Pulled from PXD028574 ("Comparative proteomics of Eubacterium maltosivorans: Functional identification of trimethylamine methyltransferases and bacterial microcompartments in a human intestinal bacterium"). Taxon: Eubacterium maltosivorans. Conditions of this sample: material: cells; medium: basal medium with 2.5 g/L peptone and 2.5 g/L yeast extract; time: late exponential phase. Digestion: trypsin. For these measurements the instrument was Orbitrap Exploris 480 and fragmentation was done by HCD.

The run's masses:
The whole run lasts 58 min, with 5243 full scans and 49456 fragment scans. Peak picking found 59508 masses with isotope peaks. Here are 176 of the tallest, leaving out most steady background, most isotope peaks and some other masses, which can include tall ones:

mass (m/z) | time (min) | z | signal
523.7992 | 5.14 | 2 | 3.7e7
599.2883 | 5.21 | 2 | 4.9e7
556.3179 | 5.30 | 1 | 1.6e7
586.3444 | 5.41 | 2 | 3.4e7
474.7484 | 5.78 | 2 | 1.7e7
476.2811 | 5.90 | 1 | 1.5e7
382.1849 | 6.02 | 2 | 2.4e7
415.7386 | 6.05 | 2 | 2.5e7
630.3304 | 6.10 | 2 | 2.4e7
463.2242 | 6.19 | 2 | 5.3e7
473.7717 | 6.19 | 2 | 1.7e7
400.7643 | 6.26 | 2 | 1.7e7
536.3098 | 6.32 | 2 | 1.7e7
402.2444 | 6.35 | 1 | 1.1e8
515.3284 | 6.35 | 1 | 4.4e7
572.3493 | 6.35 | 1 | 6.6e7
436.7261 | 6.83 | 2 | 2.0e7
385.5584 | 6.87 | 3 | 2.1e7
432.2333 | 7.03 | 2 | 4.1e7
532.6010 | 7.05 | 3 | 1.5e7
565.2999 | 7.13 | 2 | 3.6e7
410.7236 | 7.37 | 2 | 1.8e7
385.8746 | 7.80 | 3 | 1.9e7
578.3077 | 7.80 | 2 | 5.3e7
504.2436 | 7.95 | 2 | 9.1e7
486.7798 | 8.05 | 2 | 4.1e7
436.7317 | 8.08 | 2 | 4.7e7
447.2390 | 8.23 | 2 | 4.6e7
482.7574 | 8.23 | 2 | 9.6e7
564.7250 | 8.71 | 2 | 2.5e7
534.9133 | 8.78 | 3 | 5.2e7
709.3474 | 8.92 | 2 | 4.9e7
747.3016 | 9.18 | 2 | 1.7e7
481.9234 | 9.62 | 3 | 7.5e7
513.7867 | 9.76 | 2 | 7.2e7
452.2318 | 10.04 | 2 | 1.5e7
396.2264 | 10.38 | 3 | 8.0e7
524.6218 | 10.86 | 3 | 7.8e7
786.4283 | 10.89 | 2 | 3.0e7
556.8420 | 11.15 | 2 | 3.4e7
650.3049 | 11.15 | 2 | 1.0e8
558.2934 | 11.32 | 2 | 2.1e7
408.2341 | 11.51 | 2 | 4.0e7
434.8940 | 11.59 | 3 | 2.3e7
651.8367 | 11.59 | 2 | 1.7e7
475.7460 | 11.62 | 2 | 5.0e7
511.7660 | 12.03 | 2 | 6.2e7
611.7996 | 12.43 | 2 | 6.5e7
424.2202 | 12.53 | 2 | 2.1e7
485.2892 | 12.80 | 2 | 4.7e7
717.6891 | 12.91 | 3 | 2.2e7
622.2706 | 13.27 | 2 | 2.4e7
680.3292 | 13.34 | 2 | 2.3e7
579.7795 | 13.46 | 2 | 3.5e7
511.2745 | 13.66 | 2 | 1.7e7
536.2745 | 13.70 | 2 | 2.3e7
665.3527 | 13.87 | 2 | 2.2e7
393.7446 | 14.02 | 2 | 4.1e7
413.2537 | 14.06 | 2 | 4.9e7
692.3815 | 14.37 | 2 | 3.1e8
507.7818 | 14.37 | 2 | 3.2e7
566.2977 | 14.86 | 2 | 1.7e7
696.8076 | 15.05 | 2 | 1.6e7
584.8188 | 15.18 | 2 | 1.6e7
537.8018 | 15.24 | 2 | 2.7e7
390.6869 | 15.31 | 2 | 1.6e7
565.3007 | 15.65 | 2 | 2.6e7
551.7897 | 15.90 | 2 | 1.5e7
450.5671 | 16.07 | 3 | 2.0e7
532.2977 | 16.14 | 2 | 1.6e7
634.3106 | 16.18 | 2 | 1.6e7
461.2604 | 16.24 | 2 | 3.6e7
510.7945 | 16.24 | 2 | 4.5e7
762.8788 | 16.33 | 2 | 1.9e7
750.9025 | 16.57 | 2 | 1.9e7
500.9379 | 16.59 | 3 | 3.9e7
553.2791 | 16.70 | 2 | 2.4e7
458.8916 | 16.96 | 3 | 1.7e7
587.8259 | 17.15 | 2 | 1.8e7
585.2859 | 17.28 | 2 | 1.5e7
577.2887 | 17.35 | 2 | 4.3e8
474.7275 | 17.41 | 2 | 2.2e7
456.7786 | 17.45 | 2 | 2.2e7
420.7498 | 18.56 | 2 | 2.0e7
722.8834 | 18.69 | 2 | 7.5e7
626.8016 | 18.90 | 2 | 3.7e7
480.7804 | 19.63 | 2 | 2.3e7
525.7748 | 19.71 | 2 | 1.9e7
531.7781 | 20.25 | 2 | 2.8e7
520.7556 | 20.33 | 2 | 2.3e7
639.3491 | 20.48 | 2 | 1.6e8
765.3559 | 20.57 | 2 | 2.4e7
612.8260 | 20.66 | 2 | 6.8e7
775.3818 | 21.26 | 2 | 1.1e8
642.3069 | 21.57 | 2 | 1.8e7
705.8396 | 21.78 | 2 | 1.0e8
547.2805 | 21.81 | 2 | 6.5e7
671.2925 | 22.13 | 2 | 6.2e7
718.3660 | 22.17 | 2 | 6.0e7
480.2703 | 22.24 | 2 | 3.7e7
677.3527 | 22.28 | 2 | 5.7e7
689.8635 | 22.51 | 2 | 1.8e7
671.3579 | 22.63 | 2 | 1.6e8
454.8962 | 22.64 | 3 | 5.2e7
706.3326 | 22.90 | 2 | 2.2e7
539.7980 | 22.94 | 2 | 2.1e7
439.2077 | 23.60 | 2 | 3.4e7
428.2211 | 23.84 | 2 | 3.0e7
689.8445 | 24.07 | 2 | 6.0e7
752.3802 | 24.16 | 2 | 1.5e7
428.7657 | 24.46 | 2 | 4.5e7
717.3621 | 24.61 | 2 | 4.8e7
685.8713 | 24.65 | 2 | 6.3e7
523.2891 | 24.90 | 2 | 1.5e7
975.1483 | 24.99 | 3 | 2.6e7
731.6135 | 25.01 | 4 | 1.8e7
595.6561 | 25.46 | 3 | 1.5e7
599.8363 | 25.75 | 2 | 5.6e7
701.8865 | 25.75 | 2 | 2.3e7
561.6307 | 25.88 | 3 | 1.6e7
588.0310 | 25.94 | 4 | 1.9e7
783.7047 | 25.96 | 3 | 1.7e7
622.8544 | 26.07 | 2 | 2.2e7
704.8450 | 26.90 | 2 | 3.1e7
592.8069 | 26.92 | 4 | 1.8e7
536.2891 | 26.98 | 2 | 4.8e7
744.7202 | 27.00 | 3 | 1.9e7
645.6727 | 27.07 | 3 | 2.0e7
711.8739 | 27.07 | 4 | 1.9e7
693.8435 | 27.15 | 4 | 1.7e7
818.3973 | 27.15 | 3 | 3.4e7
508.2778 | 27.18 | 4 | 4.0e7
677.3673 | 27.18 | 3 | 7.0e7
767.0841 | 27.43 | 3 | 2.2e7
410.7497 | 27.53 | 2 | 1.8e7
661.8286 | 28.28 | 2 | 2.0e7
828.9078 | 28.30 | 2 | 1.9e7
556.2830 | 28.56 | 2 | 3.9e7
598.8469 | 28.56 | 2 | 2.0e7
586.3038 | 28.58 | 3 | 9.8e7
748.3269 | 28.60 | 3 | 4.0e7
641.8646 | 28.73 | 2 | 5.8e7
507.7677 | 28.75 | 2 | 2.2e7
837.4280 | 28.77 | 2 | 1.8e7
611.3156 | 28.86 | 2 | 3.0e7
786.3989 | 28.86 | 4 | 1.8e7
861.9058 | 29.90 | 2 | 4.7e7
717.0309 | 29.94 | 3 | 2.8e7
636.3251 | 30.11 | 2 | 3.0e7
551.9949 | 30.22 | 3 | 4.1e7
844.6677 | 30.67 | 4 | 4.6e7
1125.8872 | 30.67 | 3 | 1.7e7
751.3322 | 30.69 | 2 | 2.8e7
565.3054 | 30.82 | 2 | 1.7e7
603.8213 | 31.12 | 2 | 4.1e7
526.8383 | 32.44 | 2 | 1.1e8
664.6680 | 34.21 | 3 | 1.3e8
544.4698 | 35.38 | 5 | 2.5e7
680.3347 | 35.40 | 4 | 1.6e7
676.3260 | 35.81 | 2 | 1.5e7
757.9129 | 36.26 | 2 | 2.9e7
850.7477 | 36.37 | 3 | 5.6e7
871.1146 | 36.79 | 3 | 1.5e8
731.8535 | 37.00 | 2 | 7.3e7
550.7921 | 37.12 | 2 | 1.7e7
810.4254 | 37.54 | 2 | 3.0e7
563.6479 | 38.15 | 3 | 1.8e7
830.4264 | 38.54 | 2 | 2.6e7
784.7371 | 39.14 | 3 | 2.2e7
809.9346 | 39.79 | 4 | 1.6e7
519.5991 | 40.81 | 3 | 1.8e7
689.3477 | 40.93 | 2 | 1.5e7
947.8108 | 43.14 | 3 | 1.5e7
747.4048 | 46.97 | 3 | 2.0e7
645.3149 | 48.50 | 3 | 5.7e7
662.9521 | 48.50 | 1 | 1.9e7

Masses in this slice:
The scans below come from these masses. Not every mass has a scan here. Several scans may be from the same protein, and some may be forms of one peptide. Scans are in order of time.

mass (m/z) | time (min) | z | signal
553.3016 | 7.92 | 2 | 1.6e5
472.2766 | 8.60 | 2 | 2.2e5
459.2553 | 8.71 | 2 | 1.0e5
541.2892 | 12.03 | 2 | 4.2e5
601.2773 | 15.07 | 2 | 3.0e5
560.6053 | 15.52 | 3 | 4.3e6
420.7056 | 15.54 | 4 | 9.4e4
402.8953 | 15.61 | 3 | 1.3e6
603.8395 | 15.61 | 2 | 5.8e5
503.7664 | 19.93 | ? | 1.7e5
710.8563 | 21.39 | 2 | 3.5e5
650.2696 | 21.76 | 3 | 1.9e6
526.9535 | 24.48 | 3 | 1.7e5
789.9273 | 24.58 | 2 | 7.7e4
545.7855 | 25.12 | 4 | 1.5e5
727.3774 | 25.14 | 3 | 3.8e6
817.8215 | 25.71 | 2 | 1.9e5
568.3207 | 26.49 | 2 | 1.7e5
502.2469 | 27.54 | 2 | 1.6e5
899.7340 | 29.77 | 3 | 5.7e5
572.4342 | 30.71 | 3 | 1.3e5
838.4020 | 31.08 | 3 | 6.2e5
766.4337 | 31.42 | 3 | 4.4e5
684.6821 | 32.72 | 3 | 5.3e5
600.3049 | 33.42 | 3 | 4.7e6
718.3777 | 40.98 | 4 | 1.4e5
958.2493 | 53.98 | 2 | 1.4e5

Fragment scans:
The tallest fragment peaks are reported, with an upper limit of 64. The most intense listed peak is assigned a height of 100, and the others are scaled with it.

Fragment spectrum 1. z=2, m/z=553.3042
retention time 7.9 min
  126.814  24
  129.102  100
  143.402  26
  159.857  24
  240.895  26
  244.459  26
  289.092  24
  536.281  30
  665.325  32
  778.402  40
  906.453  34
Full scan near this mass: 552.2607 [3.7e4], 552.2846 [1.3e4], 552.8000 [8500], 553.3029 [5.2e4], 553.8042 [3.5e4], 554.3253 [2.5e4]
Peak identities: 129.102 = y1-H2O | 778.402 = y7 | 906.453 = y8 | 665.325 = y6 | 536.281 = y5
Peptide call: AKQLEAGFNK
Match probability: 0.90

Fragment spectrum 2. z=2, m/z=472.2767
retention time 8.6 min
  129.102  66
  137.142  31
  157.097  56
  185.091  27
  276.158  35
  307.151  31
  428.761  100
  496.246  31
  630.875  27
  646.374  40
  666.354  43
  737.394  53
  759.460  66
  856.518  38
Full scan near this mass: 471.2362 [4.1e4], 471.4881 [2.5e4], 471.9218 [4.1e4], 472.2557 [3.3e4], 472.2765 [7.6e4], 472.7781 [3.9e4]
Peak identities: 428.761 = y7(2+) | 759.460 = y6 | 129.102 = y1-H2O | 157.097 = a2 | 646.374 = y5 | 856.518 = y7 | 276.158 = y2 | 185.091 = b2
Peptide call: SPLELKEK
Match probability: 0.99

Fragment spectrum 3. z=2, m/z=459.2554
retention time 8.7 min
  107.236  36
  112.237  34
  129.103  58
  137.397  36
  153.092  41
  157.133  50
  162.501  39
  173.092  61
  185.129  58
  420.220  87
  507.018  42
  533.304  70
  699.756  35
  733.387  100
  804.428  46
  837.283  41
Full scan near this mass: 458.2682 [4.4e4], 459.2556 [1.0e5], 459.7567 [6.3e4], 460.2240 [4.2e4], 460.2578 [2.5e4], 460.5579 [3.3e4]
Peak identities: 733.387 = y7 | 420.220 = y4 | 533.304 = y5 | 185.129 = b2 | 157.133 = a2 | 804.428 = y8
Peptide call: LAEAIGTSR
Match probability: 0.99

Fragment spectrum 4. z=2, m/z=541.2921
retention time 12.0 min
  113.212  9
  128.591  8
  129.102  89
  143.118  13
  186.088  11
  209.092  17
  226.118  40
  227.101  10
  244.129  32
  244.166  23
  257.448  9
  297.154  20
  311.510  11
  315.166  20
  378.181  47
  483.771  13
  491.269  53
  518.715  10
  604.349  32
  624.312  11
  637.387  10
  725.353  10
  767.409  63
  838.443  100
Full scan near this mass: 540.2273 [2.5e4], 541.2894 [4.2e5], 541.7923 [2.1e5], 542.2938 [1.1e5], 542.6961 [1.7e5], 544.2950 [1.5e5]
Peak identities: 838.443 = y7 | 129.102 = y1-H2O | 767.409 = y6 | 491.269 = y4 | 378.181 = y3 | 226.118 = b2-H2O | 604.349 = y5 | 244.129 = b2 | 315.166 = b3 | 297.154 = b3-H2O | 483.771 = y8(2+) | 227.101 = b2-NH3
Peptide call: DKAYILC[Propionamide]GK
Match probability: 0.40
Could also be: none of these (0.60)

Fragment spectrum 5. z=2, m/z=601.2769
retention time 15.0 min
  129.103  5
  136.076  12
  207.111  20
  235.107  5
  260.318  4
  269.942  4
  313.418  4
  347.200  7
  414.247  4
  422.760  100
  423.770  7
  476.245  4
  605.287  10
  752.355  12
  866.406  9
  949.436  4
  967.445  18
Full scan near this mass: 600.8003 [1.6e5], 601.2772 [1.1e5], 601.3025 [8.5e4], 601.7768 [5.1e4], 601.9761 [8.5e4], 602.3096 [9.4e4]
Peak identities: 207.111 = a2 | 967.445 = y8 | 752.355 = y6 | 136.076 = immonium Y | 605.287 = y5 | 347.200 = y3 | 235.107 = b2 | 949.436 = y8-H2O | 476.245 = y4
Peptide call: AYTNFEEATR
Match probability: 0.99

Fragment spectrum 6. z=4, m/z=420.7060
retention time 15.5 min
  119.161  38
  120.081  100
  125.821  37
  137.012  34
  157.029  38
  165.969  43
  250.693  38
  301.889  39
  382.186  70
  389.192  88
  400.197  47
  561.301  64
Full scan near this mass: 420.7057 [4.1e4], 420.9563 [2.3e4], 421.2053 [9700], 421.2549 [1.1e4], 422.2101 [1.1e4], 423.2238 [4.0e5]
Peak identities: 120.081 = immonium F | 389.192 = y6(2+) | 382.186 = b3-H2O | 561.301 = y4 | 400.197 = b3
Peptide call: HVYFNELSEEEKR
Match probability: 0.90

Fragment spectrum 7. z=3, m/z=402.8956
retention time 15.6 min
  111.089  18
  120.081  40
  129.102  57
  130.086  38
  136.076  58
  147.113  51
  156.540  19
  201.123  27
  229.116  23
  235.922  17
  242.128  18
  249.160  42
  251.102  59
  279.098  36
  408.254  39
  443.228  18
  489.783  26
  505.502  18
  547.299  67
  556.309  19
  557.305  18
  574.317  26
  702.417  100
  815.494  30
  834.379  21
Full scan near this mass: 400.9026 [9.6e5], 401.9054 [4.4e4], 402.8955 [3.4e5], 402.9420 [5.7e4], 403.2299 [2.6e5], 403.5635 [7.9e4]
Peak identities: 702.417 = y6 | 547.299 = y9(2+) | 251.102 = internal DY-CO | 136.076 = immonium Y | 129.102 = y1-H2O | 147.113 = y1 | 408.254 = y7(2+) | 130.086 = y1-NH3 | 279.098 = internal DY | 815.494 = y7 | 201.123 = a2 | 489.783 = y8(2+) | 574.317 = y5 | 229.116 = b2 | 556.309 = y5-H2O | 443.228 = internal KENA
Peptide call: LDYIKENALK
Match probability: 0.99

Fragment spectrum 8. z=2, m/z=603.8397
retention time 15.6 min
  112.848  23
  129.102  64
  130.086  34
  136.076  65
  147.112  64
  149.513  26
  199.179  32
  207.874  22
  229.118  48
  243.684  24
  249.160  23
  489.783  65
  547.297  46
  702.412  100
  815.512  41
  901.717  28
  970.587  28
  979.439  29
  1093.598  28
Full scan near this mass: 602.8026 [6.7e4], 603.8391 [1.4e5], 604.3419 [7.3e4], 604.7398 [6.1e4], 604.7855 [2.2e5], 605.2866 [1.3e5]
The same neutral mass as scan 7, in a different charge state and at about the same time. Shared peaks include scan 7's b2, y1, y6, y8(2+) and y9(2+).
Peak identities: 702.412 = y6 | 489.783 = y8(2+) | 136.076 = immonium Y | 129.102 = y1-H2O | 147.112 = y1 | 229.118 = b2 | 547.297 = y9(2+) | 130.086 = y1-NH3 | 1093.598 = y9
Peptide call: LDYIKENALK
Match probability: 0.99

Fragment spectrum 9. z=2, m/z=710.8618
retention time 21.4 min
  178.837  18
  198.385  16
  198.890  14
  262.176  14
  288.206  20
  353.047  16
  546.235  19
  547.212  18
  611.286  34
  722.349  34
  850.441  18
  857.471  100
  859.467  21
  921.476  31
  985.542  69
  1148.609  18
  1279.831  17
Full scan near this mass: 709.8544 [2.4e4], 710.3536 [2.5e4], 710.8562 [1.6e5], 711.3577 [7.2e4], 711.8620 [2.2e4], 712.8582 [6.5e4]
Peak identities: 857.471 = y7 | 985.542 = y9 | 288.206 = y2 | 546.235 = b6-H2O | 547.212 = b6-NH3 | 1148.609 = y10
Peptide call: GNTYGAPTEIEIR
Match probability: 0.90

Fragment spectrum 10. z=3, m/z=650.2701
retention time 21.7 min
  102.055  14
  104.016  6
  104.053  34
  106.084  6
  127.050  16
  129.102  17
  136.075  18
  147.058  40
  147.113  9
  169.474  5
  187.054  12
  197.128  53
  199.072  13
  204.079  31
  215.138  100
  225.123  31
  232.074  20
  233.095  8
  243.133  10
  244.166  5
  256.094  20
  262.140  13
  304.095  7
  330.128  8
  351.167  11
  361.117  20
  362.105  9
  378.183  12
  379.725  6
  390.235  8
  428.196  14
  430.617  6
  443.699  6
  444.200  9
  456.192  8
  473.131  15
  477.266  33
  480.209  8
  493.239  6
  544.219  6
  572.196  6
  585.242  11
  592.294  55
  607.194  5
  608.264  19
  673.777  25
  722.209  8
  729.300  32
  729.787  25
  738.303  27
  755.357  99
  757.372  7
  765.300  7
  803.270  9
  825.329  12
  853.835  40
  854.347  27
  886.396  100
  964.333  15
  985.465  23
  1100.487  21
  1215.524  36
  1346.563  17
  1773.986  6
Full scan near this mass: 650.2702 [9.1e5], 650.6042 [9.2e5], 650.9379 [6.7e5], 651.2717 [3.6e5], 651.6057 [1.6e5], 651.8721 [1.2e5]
Peak identities: 886.396 = y7 | 215.138 = a2 | 755.357 = y6 | 592.294 = y5 | 853.835 = y14(2+) | 1215.524 = y10 | 104.053 = immonium M | 477.266 = y4 | 729.300 = y12-H2O(2+) | 225.123 = b2-H2O | 204.079 = internal GC[Propionamide]-CO | 738.303 = y12(2+) | 673.777 = y11(2+) | 729.787 = y12-NH3(2+) | 985.465 = y8 | 1100.487 = y9 | 232.074 = internal GC[Propionamide] | 361.117 = internal GC[Propionamide]E | 608.264 = y10(2+) | 136.075 = immonium Y | 1346.563 = y11 | 129.102 = y1-H2O | 964.333 = b8 | 102.055 = a1 | 262.140 = y2 | 825.329 = y13(2+) | 378.183 = y6(2+) | 585.242 = b5-H2O | 243.133 = b2 | 147.113 = y1 | 330.128 = internal DDV | 456.192 = b4-H2O | 390.235 = y3 | 304.095 = internal C[Propionamide]E | 493.239 = y8(2+) | 443.699 = y7(2+)
Peptide call: ELGC[Propionamide]EMDDVMYDSKDK
Match probability: 0.90

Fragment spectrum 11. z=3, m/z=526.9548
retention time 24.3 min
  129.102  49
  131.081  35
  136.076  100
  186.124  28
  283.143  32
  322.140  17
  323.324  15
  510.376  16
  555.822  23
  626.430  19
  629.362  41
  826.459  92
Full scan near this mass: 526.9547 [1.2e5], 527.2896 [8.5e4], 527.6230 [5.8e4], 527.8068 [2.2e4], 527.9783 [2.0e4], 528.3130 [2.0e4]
Peak identities: 136.076 = immonium Y | 826.459 = y7 | 629.362 = y11(2+) | 131.081 = a2 | 186.124 = internal GK | 555.822 = y10(2+) | 322.140 = b3
Peptide call: SAYFVGKPNPLMVR
Match probability: 0.60
Could also be: none of these (0.40)

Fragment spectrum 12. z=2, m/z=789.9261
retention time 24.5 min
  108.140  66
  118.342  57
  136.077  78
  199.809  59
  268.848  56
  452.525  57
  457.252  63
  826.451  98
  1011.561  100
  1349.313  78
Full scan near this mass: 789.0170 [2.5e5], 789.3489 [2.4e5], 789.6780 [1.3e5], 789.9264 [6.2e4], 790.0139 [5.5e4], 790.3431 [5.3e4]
Peak identities: 1011.561 = y9 | 826.451 = y7 | 136.077 = immonium Y
Peptide call: SAYFVGKPNPLMVR
Match probability: 0.60
Could also be: none of these (0.40)

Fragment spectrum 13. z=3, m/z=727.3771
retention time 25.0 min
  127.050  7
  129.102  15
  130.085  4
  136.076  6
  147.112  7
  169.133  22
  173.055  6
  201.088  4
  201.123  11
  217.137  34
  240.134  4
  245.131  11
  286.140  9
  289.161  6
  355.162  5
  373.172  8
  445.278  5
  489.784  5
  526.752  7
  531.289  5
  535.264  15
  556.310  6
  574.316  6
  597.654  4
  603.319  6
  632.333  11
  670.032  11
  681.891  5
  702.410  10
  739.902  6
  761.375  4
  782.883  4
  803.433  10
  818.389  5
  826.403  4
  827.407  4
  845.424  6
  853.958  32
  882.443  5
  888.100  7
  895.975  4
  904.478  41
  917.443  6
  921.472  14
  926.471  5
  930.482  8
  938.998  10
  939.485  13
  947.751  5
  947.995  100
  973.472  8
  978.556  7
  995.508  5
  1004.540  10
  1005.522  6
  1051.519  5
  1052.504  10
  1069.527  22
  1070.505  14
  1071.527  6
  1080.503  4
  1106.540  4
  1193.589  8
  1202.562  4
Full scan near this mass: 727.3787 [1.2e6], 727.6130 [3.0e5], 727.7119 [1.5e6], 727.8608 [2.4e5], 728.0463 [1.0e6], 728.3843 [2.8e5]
Compared with scan 7, the neutral mass is about 973.44 Da heavier. Shared peaks include scan 7's y1, y5, y6 and y8(2+). Shifted by that mass: scan 7's b2 to 1202.562 (b11 here).
Peak identities: 947.995 = y16(2+) | 904.478 = y15(2+) | 853.958 = y14(2+) | 1069.527 = b10-H2O | 129.102 = y1-H2O | 535.264 = b10-H2O(2+) | 1070.505 = b10-NH3 | 939.485 = y16-NH3(2+) | 201.123 = internal IS | 632.333 = y16(3+) | 670.032 = y17(3+) | 803.433 = y13(2+) | 1004.540 = y17(2+) | 702.410 = y6 | 938.998 = y16-H2O(2+) | 286.140 = b3 | 373.172 = b4 | 978.556 = y8 | 147.112 = y1 | 136.076 = immonium Y | 574.316 = y5 | 556.310 = y5-H2O | 173.055 = b2 | 355.162 = b4-H2O | 489.784 = y8(2+) | 681.891 = y11(2+) | 445.278 = y4 | 130.085 = y1-NH3 | 1202.562 = b11 | 895.975 = y15-NH3(2+)
Peptide call: GDISTTQDRLDYIKENALK
Match probability: 0.99

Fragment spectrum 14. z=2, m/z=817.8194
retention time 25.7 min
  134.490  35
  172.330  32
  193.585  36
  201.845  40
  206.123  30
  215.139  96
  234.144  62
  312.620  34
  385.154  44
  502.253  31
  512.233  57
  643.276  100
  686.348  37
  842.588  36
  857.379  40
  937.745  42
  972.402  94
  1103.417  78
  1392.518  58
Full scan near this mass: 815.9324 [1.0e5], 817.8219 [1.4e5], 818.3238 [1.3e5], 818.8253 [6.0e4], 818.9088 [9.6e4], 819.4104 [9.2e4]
Peak identities: 643.276 = y5 | 215.139 = a2 | 972.402 = y8 | 1103.417 = y9 | 234.144 = y2 | 1392.518 = y12 | 512.233 = y4 | 385.154 = b4-H2O | 857.379 = y7
Peptide call: ELGCEMDDVMYDSK
Match probability: 0.99

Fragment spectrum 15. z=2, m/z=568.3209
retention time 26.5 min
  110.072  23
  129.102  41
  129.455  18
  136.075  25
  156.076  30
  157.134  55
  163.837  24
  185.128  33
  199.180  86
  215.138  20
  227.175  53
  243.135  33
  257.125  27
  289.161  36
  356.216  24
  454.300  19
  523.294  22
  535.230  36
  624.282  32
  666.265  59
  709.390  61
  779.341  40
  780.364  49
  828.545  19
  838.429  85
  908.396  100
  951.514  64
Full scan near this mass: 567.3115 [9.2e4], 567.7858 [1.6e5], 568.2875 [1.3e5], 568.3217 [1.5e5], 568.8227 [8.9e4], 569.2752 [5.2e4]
Peak identities: 838.429 = y8 | 951.514 = y9 | 709.390 = y7 | 157.134 = a2 | 129.102 = y1-H2O | 185.128 = b2 | 356.216 = internal LLE
Peptide call: ALLESVAFGTK
Match probability: 0.90

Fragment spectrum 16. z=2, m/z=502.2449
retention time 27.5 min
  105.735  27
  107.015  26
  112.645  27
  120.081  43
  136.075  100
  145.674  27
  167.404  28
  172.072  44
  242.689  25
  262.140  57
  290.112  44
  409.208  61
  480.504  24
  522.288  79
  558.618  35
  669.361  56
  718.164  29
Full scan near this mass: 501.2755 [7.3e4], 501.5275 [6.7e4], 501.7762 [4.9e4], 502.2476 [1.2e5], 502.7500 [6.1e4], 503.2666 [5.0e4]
Peak identities: 136.075 = immonium Y | 522.288 = y4 | 409.208 = y3 | 262.140 = y2 | 669.361 = y5 | 172.072 = b2 | 120.081 = immonium F
Peptide call: GNYFIFDK
Match probability: 0.90

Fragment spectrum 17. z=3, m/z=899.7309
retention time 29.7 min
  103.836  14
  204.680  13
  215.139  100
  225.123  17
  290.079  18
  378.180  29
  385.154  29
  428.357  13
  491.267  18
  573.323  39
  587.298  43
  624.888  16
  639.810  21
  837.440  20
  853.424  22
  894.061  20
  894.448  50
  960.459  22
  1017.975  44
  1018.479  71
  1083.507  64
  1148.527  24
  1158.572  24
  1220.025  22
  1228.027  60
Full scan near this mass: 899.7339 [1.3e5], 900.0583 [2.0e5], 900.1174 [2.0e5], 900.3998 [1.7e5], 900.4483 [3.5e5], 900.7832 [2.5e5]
Peak identities: 215.139 = a2 | 1018.479 = y17(2+) iso1 | 1083.507 = y18(2+) | 1228.027 = y21(2+) | 894.448 = y15-NH3(2+) | 1017.975 = y17(2+) | 378.180 = y3 | 385.154 = b4-H2O | 853.424 = y14(2+) | 960.459 = y16(2+) | 894.061 = precursor-NH3(3+) | 491.267 = y4 | 290.079 = internal GCE | 225.123 = b2-H2O
Peptide call: ELGCEMDDVMYDSKDKAYILC[Propionamide]GK
Match probability: 0.35
Could also be: none of these (0.65)

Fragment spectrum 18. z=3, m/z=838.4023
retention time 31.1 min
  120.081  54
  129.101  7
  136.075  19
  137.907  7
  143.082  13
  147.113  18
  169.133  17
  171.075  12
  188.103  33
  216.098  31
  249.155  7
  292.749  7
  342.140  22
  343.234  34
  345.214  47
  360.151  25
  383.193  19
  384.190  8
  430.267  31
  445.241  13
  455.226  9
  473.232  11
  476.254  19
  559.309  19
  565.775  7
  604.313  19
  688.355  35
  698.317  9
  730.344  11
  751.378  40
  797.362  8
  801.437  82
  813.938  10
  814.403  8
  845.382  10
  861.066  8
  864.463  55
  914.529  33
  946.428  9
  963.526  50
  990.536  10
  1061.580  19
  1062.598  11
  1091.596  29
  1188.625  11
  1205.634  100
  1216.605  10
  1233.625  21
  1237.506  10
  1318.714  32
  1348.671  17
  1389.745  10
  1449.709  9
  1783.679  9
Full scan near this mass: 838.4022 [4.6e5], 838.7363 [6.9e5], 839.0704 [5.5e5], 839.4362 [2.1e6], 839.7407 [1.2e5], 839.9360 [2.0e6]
Peak identities: 801.437 = y7 | 120.081 = immonium F | 688.355 = y6 | 343.234 = y3 | 188.103 = a2 | 914.529 = y8 | 430.267 = y4 | 216.098 = b2 | 1233.625 = y11 | 136.075 = immonium Y | 559.309 = y5 | 1061.580 = y9 | 383.193 = internal PVAD | 147.113 = y1 | 1348.671 = y12 | 845.382 = b8-NH3 | 1216.605 = y11-NH3 | 946.428 = b9-NH3 | 1449.709 = y13 | 129.101 = y1-H2O
Peptide call: NTPVADTYTTTDGDFIIEESPVK
Match probability: 0.99

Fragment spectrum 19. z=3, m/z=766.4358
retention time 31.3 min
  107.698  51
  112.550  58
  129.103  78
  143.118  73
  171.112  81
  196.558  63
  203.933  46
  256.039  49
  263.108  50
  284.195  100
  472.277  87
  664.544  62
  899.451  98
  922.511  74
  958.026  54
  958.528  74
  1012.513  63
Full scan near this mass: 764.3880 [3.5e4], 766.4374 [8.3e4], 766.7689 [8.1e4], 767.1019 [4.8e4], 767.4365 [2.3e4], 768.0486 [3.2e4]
Peak identities: 284.195 = b3 | 899.451 = y9 | 472.277 = y4 | 171.112 = b2 | 129.103 = y1-H2O | 922.511 = y18(2+) | 958.528 = y19(2+) iso1 | 143.118 = a2 | 1012.513 = y10 | 958.026 = y19(2+)
Peptide call: GILVAPTVHGNLLIGPDASPVEK
Match probability: 0.90

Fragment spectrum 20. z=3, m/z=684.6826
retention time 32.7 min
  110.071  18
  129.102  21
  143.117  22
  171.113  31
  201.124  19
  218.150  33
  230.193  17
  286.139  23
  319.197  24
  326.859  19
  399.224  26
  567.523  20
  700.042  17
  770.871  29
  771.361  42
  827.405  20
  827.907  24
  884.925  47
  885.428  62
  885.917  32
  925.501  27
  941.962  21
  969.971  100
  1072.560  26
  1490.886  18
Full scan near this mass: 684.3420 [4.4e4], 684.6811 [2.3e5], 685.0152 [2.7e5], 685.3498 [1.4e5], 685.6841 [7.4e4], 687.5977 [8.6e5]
Peak identities: 969.971 = y18(2+) | 885.428 = y16(2+) iso1 | 884.925 = y16(2+) | 218.150 = y2 | 171.113 = b2 | 770.871 = y14(2+) | 925.501 = y9 | 1072.560 = y10 | 399.224 = b4 | 827.907 = y15(2+) iso1 | 319.197 = y3 | 286.139 = internal GLD | 143.117 = a2 | 129.102 = y1-H2O | 827.405 = y15(2+) | 201.124 = y2-NH3 | 110.071 = immonium H
Peptide call: LGLDIDESHFYTSALATAK
Match probability: 0.99

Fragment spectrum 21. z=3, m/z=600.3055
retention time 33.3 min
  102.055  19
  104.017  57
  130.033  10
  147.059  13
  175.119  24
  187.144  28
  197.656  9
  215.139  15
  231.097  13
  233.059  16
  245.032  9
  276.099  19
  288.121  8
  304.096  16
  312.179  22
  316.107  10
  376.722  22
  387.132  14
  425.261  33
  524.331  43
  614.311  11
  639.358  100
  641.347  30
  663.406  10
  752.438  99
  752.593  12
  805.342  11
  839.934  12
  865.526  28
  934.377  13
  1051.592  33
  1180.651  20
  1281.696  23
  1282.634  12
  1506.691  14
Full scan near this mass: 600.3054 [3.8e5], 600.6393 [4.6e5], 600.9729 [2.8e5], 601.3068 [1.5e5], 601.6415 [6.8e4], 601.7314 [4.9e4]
Peak identities: 639.358 = y5 | 752.438 = y6 | 524.331 = y4 | 1051.592 = y9 | 425.261 = y3 | 641.347 = y11(2+) | 187.144 = internal TI-CO | 865.526 = y7 | 175.119 = y1 | 1281.696 = y11 | 312.179 = y2 | 376.722 = y6(2+) | 1180.651 = y10 | 276.099 = a2 | 102.055 = immonium E | 304.096 = b2 | 215.139 = internal TI | 387.132 = b3-H2O | 934.377 = b8 | 147.059 = a1 | 231.097 = internal ET | 805.342 = b7 | 288.121 = internal TEG
Peptide call: C[Propionamide]ETITEGEILDVIHR
Match probability: 0.70
Could also be: none of these (0.30)

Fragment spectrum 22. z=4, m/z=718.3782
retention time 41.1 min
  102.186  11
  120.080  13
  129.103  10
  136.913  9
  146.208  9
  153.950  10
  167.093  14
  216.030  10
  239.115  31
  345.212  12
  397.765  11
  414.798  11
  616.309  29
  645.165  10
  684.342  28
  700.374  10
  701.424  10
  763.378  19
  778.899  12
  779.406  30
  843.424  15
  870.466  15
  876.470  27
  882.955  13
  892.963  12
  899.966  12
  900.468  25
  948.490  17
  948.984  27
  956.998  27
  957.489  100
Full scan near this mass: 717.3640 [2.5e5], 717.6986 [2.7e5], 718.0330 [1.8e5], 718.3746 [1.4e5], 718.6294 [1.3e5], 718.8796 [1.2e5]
Peak identities: 616.309 = y5 | 948.984 = b17(2+) iso1 | 876.470 = y7 | 763.378 = y6 | 948.490 = b17(2+) | 870.466 = b7 | 882.955 = b16-NH3(2+) | 120.080 = immonium F | 345.212 = y3 | 129.103 = y1-H2O
Peptide call: KGNYFIFDKEVGGLVNNVIFPC[Propionamide]PTK
Match probability: 0.40
Could also be: none of these (0.60)

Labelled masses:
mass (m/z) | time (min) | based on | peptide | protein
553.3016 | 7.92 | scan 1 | AKQLEAGFNK | hemL
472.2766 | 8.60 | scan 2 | SPLELKEK | HAD family hydrolase (A0A4P9C9L2)
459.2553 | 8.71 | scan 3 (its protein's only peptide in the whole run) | LAEAIGTSR | XRE family transcriptional regulator (A0A4P9CEY9) (rests on one peptide)
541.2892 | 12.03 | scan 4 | DKAYILC[Propionamide]GK (only a guess) | FAD/NAD(P)-binding oxidoreductase (A0A4P9C7A4), if the peptide is right
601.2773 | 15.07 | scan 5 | AYTNFEEATR | Carbohydrate kinase (A0A4P9C3B0)
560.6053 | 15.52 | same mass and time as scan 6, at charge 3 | HVYFNELSEEEKR | FAD/NAD(P)-binding oxidoreductase (A0A4P9C7A4)
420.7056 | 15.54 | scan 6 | HVYFNELSEEEKR | FAD/NAD(P)-binding oxidoreductase (A0A4P9C7A4)
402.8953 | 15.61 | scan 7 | LDYIKENALK | FAD/NAD(P)-binding oxidoreductase (A0A4P9C7A4)
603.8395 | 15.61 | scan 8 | LDYIKENALK | FAD/NAD(P)-binding oxidoreductase (A0A4P9C7A4)
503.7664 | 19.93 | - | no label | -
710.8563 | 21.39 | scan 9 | GNTYGAPTEIEIR | hemL
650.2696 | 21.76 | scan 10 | ELGC[Propionamide]EMDDVMYDSKDK | FAD/NAD(P)-binding oxidoreductase (A0A4P9C7A4)
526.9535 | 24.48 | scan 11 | SAYFVGKPNPLMVR (uncertain) | HAD family hydrolase (A0A4P9C9L2), if the peptide is right
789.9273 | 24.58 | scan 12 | SAYFVGKPNPLMVR (uncertain) | HAD family hydrolase (A0A4P9C9L2), if the peptide is right
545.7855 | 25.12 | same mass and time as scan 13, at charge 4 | GDISTTQDRLDYIKENALK | FAD/NAD(P)-binding oxidoreductase (A0A4P9C7A4)
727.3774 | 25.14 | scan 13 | GDISTTQDRLDYIKENALK | FAD/NAD(P)-binding oxidoreductase (A0A4P9C7A4)
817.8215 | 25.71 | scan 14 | ELGCEMDDVMYDSK | FAD/NAD(P)-binding oxidoreductase (A0A4P9C7A4)
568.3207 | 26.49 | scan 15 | ALLESVAFGTK | Carbohydrate kinase (A0A4P9C3B0)
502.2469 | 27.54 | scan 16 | GNYFIFDK | FAD/NAD(P)-binding oxidoreductase (A0A4P9C7A4)
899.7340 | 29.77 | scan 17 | ELGCEMDDVMYDSKDKAYILC[Propionamide]GK (only a guess) | FAD/NAD(P)-binding oxidoreductase (A0A4P9C7A4), if the peptide is right
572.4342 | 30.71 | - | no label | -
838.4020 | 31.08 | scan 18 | NTPVADTYTTTDGDFIIEESPVK | FAD/NAD(P)-binding oxidoreductase (A0A4P9C7A4)
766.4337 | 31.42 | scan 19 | GILVAPTVHGNLLIGPDASPVEK | FAD/NAD(P)-binding oxidoreductase (A0A4P9C7A4)
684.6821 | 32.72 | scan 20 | LGLDIDESHFYTSALATAK | HAD family hydrolase (A0A4P9C9L2)
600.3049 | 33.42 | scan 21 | C[Propionamide]ETITEGEILDVIHR (uncertain) | FAD/NAD(P)-binding oxidoreductase (A0A4P9C7A4), if the peptide is right
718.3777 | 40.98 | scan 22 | KGNYFIFDKEVGGLVNNVIFPC[Propionamide]PTK (only a guess) | FAD/NAD(P)-binding oxidoreductase (A0A4P9C7A4), if the peptide is right
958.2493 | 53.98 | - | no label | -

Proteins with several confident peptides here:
- Scans 1 and 9: 2 peptides of Glutamate-1-semialdehyde 2,1-aminomutase (hemL, A0A4P9CDY9). These scans cover residues 84-96 and 331-340 of its 429 residues.
- Scans 2 and 20: 2 peptides of HAD family hydrolase (CPZ25_013340, A0A4P9C9L2). These scans cover residues 57-64 and 68-86 of its 263 residues. Scans 11 and 12 may belong here too.
- Scans 5 and 15: 2 peptides of Carbohydrate kinase (CPZ25_000520, A0A4P9C3B0). These scans cover residues 380-390 and 453-462 of its 502 residues.
- Scans 6, 7, 8, 10, 13, 14, 16, 18 and 19: 8 peptides of FAD/NAD(P)-binding oxidoreductase (CPZ25_007855, A0A4P9C7A4). These scans cover residues 223-230, 250-291, 312-334, 386-398 and 465-480 of its 495 residues. Scans 4, 17, 21 and 22 may belong here too.